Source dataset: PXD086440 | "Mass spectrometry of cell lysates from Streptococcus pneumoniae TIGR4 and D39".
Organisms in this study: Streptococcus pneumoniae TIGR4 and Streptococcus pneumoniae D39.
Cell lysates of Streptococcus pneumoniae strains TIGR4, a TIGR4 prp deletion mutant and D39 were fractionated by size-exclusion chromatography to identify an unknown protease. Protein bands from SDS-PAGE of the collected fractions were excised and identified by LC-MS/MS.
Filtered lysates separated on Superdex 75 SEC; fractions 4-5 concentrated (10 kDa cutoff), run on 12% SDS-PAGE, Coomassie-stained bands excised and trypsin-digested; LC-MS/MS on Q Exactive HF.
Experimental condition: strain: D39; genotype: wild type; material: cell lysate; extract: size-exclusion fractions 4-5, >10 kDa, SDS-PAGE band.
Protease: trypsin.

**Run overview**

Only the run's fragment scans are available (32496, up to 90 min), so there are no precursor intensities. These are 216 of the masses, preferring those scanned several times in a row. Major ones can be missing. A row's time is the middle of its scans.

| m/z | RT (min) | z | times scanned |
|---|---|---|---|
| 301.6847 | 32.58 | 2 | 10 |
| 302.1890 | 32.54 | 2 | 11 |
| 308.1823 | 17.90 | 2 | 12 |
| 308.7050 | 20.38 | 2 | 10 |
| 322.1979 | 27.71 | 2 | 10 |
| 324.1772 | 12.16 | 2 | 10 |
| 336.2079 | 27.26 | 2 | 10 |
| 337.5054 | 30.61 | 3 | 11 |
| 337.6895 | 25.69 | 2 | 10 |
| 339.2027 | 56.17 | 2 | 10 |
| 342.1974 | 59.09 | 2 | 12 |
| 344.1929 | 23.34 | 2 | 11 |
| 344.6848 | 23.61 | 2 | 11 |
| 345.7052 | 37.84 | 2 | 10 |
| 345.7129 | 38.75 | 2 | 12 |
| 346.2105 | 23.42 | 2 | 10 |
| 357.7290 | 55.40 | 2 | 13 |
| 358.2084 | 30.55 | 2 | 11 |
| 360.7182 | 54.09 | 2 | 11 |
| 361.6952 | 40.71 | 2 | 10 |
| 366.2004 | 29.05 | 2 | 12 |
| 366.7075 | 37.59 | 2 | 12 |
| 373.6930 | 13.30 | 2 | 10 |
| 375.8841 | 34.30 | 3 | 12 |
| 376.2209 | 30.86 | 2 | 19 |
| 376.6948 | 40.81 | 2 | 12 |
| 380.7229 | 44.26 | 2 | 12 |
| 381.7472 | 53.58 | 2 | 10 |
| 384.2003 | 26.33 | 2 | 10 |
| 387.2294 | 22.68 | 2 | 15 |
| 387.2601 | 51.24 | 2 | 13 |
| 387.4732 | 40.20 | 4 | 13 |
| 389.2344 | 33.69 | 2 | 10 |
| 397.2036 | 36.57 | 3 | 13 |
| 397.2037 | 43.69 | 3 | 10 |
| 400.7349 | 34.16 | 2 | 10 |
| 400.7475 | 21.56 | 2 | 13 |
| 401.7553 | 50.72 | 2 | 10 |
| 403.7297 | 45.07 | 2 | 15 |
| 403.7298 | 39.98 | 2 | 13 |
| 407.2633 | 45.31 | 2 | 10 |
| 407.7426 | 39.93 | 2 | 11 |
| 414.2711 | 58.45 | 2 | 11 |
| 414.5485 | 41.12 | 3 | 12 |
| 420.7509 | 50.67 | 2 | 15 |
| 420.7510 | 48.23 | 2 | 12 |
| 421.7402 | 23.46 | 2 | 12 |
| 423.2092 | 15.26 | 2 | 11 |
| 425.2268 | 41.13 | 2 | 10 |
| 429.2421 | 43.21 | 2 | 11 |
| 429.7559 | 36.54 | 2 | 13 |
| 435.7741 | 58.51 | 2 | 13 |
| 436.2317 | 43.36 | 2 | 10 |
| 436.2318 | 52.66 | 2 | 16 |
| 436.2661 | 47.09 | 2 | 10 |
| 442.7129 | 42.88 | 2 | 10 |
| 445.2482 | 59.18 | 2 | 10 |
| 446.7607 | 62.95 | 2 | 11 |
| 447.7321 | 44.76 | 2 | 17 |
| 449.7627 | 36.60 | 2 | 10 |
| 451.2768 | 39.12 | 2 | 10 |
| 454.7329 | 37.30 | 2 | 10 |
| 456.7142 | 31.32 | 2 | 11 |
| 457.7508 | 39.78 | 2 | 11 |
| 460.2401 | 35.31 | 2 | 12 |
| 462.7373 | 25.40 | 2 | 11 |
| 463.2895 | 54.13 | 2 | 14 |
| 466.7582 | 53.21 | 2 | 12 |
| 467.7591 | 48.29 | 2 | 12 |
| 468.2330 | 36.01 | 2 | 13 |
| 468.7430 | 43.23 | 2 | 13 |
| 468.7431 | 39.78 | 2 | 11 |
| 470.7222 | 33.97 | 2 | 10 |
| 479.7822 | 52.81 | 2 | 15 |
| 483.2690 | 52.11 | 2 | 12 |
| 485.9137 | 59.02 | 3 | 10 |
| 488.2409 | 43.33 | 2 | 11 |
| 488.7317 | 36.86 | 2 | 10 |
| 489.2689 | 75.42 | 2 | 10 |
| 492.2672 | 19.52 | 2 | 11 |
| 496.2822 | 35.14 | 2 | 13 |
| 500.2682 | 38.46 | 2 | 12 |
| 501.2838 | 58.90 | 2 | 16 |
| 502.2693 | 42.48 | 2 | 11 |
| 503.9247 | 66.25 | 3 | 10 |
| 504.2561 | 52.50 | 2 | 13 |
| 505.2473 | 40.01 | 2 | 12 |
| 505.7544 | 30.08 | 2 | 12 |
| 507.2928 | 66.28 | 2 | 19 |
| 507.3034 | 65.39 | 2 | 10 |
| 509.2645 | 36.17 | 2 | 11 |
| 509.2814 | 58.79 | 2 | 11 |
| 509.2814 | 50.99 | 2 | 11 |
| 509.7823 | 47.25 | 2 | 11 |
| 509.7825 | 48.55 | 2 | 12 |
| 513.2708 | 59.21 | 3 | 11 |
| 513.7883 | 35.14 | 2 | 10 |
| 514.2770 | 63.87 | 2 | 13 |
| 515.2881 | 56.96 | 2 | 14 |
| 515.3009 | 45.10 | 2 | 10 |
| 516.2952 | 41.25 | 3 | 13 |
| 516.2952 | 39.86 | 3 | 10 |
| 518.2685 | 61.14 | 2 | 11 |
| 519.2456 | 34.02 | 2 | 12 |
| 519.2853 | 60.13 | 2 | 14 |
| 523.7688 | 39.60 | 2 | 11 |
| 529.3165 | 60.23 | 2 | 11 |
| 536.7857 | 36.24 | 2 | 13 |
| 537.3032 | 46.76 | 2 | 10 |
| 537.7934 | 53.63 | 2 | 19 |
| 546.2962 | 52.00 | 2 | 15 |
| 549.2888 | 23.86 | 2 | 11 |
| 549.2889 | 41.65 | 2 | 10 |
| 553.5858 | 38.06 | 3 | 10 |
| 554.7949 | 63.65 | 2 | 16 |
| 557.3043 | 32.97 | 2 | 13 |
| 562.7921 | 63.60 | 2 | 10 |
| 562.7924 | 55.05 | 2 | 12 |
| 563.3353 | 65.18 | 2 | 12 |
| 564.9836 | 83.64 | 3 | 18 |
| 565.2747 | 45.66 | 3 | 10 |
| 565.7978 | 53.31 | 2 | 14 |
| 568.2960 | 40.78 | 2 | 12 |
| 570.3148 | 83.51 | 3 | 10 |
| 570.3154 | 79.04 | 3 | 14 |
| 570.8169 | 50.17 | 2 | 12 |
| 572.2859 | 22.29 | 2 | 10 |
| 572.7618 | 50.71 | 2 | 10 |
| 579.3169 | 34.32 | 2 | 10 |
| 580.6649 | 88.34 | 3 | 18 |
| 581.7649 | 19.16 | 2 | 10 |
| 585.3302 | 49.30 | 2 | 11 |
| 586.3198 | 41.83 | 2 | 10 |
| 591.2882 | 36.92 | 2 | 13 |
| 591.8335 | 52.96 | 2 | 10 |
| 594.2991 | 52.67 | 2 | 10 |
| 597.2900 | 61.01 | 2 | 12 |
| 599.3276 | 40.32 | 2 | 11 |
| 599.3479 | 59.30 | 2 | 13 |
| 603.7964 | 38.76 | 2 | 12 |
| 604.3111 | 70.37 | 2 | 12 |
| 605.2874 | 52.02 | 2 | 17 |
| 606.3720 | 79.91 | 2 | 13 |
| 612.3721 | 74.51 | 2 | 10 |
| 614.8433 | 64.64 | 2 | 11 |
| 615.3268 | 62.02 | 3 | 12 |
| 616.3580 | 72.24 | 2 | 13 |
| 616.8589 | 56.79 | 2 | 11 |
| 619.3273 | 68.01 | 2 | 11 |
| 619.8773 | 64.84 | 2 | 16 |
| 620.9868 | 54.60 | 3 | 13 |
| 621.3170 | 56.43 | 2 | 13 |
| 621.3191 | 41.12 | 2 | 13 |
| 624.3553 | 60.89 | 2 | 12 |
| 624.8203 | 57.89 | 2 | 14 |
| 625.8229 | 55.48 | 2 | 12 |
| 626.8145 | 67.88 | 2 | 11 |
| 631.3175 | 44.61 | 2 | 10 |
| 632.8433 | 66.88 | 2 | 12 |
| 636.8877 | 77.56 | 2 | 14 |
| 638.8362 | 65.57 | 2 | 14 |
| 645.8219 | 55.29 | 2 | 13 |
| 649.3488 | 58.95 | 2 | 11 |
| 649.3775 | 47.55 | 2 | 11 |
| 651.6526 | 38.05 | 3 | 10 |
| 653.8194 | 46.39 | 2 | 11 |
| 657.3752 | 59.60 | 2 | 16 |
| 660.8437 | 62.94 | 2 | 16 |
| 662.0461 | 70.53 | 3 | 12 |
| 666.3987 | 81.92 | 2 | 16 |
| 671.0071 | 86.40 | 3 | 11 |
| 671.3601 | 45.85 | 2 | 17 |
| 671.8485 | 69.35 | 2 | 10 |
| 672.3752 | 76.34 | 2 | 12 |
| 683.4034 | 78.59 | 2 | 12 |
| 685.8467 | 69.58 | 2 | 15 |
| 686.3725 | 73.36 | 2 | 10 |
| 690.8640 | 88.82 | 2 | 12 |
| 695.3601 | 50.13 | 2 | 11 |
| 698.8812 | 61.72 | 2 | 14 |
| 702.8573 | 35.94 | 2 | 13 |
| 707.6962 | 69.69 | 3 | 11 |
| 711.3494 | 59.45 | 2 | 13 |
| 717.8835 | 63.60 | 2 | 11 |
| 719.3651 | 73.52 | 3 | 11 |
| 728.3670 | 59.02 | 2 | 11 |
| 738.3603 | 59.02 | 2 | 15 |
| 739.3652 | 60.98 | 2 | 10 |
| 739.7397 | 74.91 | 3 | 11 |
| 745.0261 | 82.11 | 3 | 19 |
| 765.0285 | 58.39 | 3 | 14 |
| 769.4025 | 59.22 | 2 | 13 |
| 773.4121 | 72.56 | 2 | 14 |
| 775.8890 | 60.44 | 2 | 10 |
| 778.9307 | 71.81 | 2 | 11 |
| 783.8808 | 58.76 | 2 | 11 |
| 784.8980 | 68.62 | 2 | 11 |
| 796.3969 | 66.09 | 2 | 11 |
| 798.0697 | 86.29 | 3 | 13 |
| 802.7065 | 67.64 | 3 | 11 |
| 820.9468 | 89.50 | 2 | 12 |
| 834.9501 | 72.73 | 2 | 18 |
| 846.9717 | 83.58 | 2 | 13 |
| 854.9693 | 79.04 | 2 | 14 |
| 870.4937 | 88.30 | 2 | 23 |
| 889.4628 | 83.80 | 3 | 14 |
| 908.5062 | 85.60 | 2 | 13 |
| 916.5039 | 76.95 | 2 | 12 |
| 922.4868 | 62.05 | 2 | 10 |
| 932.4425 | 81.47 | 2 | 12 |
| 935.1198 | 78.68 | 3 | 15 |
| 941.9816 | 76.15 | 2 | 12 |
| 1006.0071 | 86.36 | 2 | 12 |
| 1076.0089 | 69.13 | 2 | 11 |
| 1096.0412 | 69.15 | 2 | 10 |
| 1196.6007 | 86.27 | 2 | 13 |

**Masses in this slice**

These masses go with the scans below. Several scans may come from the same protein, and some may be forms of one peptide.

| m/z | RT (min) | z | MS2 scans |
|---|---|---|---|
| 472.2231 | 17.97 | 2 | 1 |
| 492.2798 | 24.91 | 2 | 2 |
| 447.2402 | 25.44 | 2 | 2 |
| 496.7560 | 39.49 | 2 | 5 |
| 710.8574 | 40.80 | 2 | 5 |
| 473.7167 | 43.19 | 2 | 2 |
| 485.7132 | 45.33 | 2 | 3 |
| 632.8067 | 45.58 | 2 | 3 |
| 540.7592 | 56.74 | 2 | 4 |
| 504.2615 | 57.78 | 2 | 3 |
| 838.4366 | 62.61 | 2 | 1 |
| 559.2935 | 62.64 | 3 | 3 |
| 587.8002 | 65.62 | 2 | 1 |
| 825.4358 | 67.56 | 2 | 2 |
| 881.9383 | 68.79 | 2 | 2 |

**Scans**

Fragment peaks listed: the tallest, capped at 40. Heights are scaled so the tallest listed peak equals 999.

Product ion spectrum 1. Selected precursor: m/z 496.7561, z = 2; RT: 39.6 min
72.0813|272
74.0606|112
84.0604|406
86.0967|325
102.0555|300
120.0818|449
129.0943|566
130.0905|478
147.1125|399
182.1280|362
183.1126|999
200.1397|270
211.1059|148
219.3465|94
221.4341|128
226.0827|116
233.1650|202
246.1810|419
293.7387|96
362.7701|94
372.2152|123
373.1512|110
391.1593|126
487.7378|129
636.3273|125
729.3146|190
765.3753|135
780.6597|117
Peak assignments:
147.11  y1
246.18  y2
636.33  y5
765.38  y6
211.11  b2-NH3
729.31  b6-H2O
200.14  a2
373.15  int ENF-H2O
391.16  int ENF
72.08  immonium V
102.06  immonium E
120.08  immonium F
Putative peptide: QVENFEVK
Chance of being right: 0.80
Competing matches: another sequence or form - 0.20
Source protein: Pullulanase, type I (pulA, A0A0H2ZLE5), if the peptide is right

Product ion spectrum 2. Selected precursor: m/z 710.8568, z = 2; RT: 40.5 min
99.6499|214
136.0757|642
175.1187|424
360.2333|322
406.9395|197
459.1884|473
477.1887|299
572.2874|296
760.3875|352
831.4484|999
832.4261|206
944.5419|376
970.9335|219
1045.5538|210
Peak assignments:
175.12  y1
360.23  y3
760.39  y7
1045.55  y10
477.19  b4
459.19  b4-H2O
136.08  immonium Y
Putative peptide: DPYTIATSPDGKR
Chance of being right: 0.99
Competing matches: -
Source protein: Pullulanase, type I (pulA, A0A0H2ZLE5)

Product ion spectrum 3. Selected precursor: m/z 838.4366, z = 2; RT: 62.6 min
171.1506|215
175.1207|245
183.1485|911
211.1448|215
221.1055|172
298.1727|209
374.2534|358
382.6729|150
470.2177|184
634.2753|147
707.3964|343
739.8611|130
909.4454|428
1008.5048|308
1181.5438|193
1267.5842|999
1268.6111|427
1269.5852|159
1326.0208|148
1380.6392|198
Peak assignments:
175.12  y1
374.25  y3
707.40  y6
909.45  y8
1008.50  y9
1267.58  y12
171.15  a2
183.15  int PI-CO
211.14  int PI
Putative peptide: VVPISGDVSDFADAKR
Chance of being right: 0.90
Competing matches: -
Source protein: 3-oxoacyl-[acyl-carrier-protein] reductase (fabG, A0A0H2ZMC0)

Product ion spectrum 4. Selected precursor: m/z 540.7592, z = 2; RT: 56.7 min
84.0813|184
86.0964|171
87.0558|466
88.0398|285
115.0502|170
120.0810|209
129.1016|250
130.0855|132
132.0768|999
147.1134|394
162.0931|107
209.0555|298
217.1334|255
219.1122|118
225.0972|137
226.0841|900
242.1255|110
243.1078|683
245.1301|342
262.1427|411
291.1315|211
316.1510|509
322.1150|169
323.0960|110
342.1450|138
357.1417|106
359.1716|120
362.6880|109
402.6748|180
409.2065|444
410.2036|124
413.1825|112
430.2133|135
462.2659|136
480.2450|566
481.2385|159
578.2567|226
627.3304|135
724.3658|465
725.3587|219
Peak assignments:
147.11  y1
262.14  y2
409.21  y3
480.25  y4
724.37  y6
362.69  y6++
243.11  b2
129.10  y1-H2O
130.09  y1-NH3
225.10  b2-H2O
226.08  b2-NH3
87.06  a1
217.13  int PF-CO
219.11  int FA
245.13  int PF
359.17  int NPF
578.26  int PFAFD
84.08  immonium K-NH3
88.04  immonium D
120.08  immonium F
Putative peptide: NQNPFAFDK
Chance of being right: 0.99
Competing matches: -
Source protein: Pullulanase, type I (pulA, A0A0H2ZLE5)

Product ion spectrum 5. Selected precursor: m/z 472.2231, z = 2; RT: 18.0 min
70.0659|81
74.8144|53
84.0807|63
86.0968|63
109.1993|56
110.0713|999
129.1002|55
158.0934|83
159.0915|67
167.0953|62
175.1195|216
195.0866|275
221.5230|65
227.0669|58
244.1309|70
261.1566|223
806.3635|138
Peak assignments:
175.12  y1
806.36  y7
195.09  b2
158.09  y1-NH3
167.10  a2
110.07  immonium H
159.09  immonium W
Putative peptide: HGSEATWR
Chance of being right: 0.90
Competing matches: -
Source protein: Pullulanase, type I (pulA, A0A0H2ZLE5)

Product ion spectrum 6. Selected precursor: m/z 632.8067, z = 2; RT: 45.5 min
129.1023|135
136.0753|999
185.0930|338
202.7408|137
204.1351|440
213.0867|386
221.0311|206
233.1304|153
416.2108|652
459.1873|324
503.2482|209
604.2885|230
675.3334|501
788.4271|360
Peak assignments:
204.14  y2
416.21  y4
503.25  y5
604.29  y6
675.33  y7
788.43  y8
213.09  b2
129.10  y1-H2O
459.19  b4-H2O
185.09  a2
136.08  immonium Y
Putative peptide: DPYTIATSPDGK
Chance of being right: 0.99
Competing matches: -
Source protein: Pullulanase, type I (pulA, A0A0H2ZLE5)

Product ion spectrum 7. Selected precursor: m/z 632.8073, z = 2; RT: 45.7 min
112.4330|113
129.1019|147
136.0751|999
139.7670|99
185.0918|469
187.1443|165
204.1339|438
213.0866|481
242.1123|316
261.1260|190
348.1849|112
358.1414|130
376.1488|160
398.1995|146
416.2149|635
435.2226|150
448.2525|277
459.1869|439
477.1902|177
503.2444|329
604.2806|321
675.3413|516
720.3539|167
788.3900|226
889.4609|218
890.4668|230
The same precursor as scan 6 and at about the same time. Shared peaks include that scan's b2, y2, y4 and y5.
Peak assignments:
204.13  y2
416.21  y4
503.24  y5
889.46  y9
213.09  b2
376.15  b3
129.10  y1-H2O
398.20  y4-H2O
358.14  b3-H2O
459.19  b4-H2O
185.09  a2
136.08  immonium Y
890.47  y9 isotope
Putative peptide: DPYTIATSPDGK
Chance of being right: 0.99
Competing matches: -
Source protein: Pullulanase, type I (pulA, A0A0H2ZLE5)

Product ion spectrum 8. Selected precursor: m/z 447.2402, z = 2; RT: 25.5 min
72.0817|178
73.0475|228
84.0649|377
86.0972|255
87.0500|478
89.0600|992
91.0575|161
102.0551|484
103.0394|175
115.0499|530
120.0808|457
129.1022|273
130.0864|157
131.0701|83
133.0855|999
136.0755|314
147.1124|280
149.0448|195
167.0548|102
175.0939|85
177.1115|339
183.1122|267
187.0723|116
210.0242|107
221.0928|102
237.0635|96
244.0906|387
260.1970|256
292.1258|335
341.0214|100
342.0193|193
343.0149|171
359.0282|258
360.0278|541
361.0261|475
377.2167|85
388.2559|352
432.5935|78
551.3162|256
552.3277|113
Peak assignments:
147.11  y1
260.20  y2
388.26  y4
551.32  y5
115.05  b2
244.09  b3
129.10  y1-H2O
130.09  y1-NH3
292.13  int YGA
72.08  immonium V
86.10  immonium L/I
102.06  immonium E
136.08  immonium Y
Putative peptide: GGEVYGAIK
Chance of being right: 0.99
Competing matches: -
Source protein: Pullulanase, type I (pulA, A0A0H2ZLE5)

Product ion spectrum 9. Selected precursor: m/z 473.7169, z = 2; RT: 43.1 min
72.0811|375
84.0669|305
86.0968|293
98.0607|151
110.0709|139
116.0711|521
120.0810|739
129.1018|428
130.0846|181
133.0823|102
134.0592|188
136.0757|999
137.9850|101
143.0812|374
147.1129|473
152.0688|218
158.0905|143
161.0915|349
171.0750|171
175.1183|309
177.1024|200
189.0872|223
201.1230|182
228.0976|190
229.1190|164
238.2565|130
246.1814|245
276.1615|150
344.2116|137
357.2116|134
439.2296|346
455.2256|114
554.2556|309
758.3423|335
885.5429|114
Peak assignments:
175.12  y1
276.16  y2
439.23  y3
554.26  y4
758.34  y6
189.09  b2
158.09  y1-NH3
171.08  b2-H2O
228.10  b3-H2O
161.09  a2
120.08  immonium F
136.08  immonium Y
Putative peptide: STGFDYTR
Chance of being right: 0.99
Competing matches: -
Source protein: homocysteine desulfhydrase (SPD_1353, A0A0H2ZM83)

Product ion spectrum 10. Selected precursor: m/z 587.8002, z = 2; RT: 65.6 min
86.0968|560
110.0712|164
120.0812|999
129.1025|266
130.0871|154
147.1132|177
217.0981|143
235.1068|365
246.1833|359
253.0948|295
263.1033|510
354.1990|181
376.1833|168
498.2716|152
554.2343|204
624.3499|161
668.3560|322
Peak assignments:
147.11  y1
246.18  y2
498.27  y4
263.10  b2
376.18  b3
129.10  y1-H2O
130.09  y1-NH3
235.11  a2
253.09  int HD
86.10  immonium L/I
110.07  immonium H
120.08  immonium F
Putative peptide: FDLMGIHDVK
Chance of being right: 0.99
Competing matches: -
Source protein: Pullulanase, type I (pulA, A0A0H2ZLE5)

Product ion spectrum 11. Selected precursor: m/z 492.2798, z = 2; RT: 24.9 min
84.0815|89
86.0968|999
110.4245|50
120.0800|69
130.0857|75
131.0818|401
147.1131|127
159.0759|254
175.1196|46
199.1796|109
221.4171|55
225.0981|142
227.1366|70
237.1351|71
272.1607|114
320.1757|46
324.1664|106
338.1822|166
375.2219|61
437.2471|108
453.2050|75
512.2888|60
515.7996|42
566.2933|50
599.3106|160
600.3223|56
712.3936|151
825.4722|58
Peak assignments:
147.11  y1
375.22  y3
512.29  y4
599.31  y5
712.39  y6
825.47  y7
159.08  b2
272.16  b3
130.09  y1-NH3
131.08  a2
225.10  int SH
237.14  int HV
324.17  int SHV
338.18  int LSH
437.25  int LSHV
453.21  int SHVE
84.08  immonium K-NH3
86.10  immonium L/I
Putative peptide: SAILSHVEK
Chance of being right: 0.99
Competing matches: -
Source protein: Pullulanase, type I (pulA, A0A0H2ZLE5)

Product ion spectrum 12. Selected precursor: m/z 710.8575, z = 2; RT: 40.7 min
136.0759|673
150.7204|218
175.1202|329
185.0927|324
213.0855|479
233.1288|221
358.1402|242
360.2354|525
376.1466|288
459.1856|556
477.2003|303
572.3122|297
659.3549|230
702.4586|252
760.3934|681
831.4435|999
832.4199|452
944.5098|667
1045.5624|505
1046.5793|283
Same precursor as scan 2 and at about the same time. Recurring here: scan 2's b4, y1, y3, y7 and y10.
Peak assignments:
175.12  y1
360.24  y3
572.31  y5
659.35  y6
760.39  y7
831.44  y8
944.51  y9
1045.56  y10
213.09  b2
376.15  b3
477.20  b4
358.14  b3-H2O
459.19  b4-H2O
185.09  a2
136.08  immonium Y
Putative peptide: DPYTIATSPDGKR
Chance of being right: 0.99
Competing matches: -
Source protein: Pullulanase, type I (pulA, A0A0H2ZLE5)

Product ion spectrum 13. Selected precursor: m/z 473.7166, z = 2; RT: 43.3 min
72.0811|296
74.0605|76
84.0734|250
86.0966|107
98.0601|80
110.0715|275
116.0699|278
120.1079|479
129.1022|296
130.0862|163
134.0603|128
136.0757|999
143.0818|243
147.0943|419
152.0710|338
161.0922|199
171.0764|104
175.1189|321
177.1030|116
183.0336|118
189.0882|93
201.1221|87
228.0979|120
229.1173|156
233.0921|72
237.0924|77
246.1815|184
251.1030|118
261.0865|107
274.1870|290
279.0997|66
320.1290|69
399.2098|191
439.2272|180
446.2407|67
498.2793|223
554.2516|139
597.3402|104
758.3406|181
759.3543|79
Same precursor as scan 9 and at about the same time. Recurring here: scan 9's b2, y1, y3, y4 and y6.
Peak assignments:
175.12  y1
439.23  y3
554.25  y4
758.34  y6
189.09  b2
171.08  b2-H2O
228.10  b3-H2O
161.09  a2
74.06  immonium T
136.08  immonium Y
Putative peptide: STGFDYTR
Chance of being right: 0.98
Competing matches: -
Source protein: homocysteine desulfhydrase (SPD_1353, A0A0H2ZM83)

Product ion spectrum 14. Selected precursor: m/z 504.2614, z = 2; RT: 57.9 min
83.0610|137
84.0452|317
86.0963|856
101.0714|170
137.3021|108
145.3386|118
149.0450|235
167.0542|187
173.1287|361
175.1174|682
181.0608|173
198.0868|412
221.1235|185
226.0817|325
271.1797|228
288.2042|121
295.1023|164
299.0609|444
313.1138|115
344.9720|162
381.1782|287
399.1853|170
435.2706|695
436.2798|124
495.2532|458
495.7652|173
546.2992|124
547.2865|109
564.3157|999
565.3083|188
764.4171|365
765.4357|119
Peak assignments:
175.12  y1
288.20  y2
435.27  y3
564.32  y4
764.42  y6
271.18  y2-NH3
546.30  y4-H2O
547.29  y4-NH3
226.08  b2-H2O
313.11  b3-H2O
101.07  a1
495.25  parent-H2O++
84.05  immonium E-H2O
86.10  immonium L/I
Putative peptide: QDSIEFIR
Chance of being right: 0.99
Competing matches: -
Source protein: Pullulanase, type I (pulA, A0A0H2ZLE5)

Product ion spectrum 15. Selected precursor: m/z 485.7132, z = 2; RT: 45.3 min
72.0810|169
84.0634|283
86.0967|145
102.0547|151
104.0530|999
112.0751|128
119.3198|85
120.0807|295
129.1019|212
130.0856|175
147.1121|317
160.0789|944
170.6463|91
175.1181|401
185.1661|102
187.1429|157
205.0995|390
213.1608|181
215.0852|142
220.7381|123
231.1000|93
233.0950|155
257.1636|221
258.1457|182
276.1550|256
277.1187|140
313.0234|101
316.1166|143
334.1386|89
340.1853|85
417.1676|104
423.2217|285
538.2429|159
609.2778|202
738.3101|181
Peak assignments:
147.11  y1
276.16  y2
423.22  y3
538.24  y4
609.28  y5
233.10  b2
129.10  y1-H2O
130.09  y1-NH3
258.15  y2-H2O
215.09  b2-H2O
205.10  a2
334.14  a3
277.12  int FE
102.05  immonium E
104.05  immonium M
120.08  immonium F
Putative peptide: MTEADFEK
Chance of being right: 0.99
Competing matches: -
Source protein: 3-oxoacyl-[acyl-carrier-protein] reductase (fabG, A0A0H2ZMC0)

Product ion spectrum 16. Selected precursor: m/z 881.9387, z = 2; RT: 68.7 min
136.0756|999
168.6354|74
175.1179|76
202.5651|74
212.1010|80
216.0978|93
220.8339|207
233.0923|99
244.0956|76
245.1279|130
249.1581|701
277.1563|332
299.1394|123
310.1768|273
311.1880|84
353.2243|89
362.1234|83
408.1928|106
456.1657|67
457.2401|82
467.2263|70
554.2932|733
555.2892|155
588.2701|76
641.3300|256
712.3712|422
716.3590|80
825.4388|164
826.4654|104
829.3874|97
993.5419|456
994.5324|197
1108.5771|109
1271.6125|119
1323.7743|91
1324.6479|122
Peak assignments:
310.18  y2
457.24  y3
554.29  y4
641.33  y5
712.37  y6
825.44  y7
993.54  y9
277.16  b2
249.16  a2
212.10  int NP
245.13  int PF
408.19  int PFY
136.08  immonium Y
Putative peptide: IYYSENPAIASPFYK
Chance of being right: 0.99
Competing matches: -
Source protein: Pullulanase, type I (pulA, A0A0H2ZLE5)

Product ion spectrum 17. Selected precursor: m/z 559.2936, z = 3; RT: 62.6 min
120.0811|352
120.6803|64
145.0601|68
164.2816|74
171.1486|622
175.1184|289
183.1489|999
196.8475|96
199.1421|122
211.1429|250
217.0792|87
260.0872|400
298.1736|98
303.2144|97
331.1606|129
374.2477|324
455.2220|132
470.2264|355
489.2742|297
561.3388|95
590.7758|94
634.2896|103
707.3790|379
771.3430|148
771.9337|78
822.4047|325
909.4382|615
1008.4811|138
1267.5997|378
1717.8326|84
Same neutral mass as scan 3, at another charge and at about the same time. Recurring here: scan 3's y1, y3, y8 and y12.
Peak assignments:
175.12  y1
303.21  y2
374.25  y3
489.27  y4
707.38  y6
822.40  y7
909.44  y8
455.22  y8++
590.78  y11++
1267.60  y12
634.29  y12++
199.14  b2
171.15  a2
145.06  int SG
183.15  int PI-CO
211.14  int PI
260.09  int SGD
298.17  int PIS
120.08  immonium F
Putative peptide: VVPISGDVSDFADAKR
Chance of being right: 0.99
Competing matches: -
Source protein: 3-oxoacyl-[acyl-carrier-protein] reductase (fabG, A0A0H2ZMC0)

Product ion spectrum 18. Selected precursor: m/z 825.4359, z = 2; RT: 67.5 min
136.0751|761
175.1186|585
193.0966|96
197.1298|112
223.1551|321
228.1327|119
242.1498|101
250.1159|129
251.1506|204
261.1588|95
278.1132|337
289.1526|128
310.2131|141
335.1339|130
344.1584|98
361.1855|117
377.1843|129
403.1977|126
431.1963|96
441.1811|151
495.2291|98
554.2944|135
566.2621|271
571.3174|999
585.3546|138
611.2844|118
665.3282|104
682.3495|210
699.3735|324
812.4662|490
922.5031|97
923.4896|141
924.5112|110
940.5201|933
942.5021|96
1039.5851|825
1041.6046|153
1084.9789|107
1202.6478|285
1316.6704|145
Peak assignments:
175.12  y1
361.19  y3
571.32  y5
699.37  y6
812.47  y7
940.52  y8
1039.59  y9
1202.65  y10
1316.67  y11
611.28  b5
344.16  y3-NH3
554.29  y5-NH3
682.35  y6-NH3
922.50  y8-H2O
923.49  y8-NH3
431.20  b4-NH3
228.13  int VQ
242.15  int QL
250.12  int YN-CO
278.11  int YN
335.13  int GYN
136.08  immonium Y
Putative peptide: LGYNYVQLQPIADR
Chance of being right: 0.99
Competing matches: -
Source protein: Pullulanase, type I (pulA, A0A0H2ZLE5)

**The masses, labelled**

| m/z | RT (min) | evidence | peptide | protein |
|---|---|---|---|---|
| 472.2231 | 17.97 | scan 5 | HGSEATWR | pulA |
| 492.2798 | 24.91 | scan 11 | SAILSHVEK | pulA |
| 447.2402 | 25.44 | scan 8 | GGEVYGAIK | pulA |
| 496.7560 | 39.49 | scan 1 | QVENFEVK (uncertain) | pulA, if the peptide is right |
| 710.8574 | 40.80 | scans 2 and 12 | DPYTIATSPDGKR | pulA |
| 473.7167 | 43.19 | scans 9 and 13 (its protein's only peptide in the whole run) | STGFDYTR | homocysteine desulfhydrase (A0A0H2ZM83) (rests on one peptide) |
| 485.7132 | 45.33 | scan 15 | MTEADFEK | fabG |
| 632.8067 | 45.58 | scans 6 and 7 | DPYTIATSPDGK | pulA |
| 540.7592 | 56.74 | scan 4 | NQNPFAFDK | pulA |
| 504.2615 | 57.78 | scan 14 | QDSIEFIR | pulA |
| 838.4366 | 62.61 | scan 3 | VVPISGDVSDFADAKR | fabG |
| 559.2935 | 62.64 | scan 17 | VVPISGDVSDFADAKR | fabG |
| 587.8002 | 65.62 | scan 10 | FDLMGIHDVK | pulA |
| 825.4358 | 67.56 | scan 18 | LGYNYVQLQPIADR | pulA |
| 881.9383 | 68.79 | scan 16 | IYYSENPAIASPFYK | pulA |

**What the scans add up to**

- Scans 2, 4, 5, 6, 7, 8, 10, 11, 12, 14, 16 and 18: 10 peptides of Pullulanase, type I (pulA, A0A0H2ZLE5). These scans cover residues 92-115, 219-240, 249-256, 313-326, 455-464, 523-531 and 661-668 of its 759 residues. Scan 1 may belong here too.
- Scans 3, 15 and 17: 2 peptides of 3-oxoacyl-[acyl-carrier-protein] reductase (fabG, A0A0H2ZMC0). These scans cover residues 55-70 and 100-107 of its 243 residues.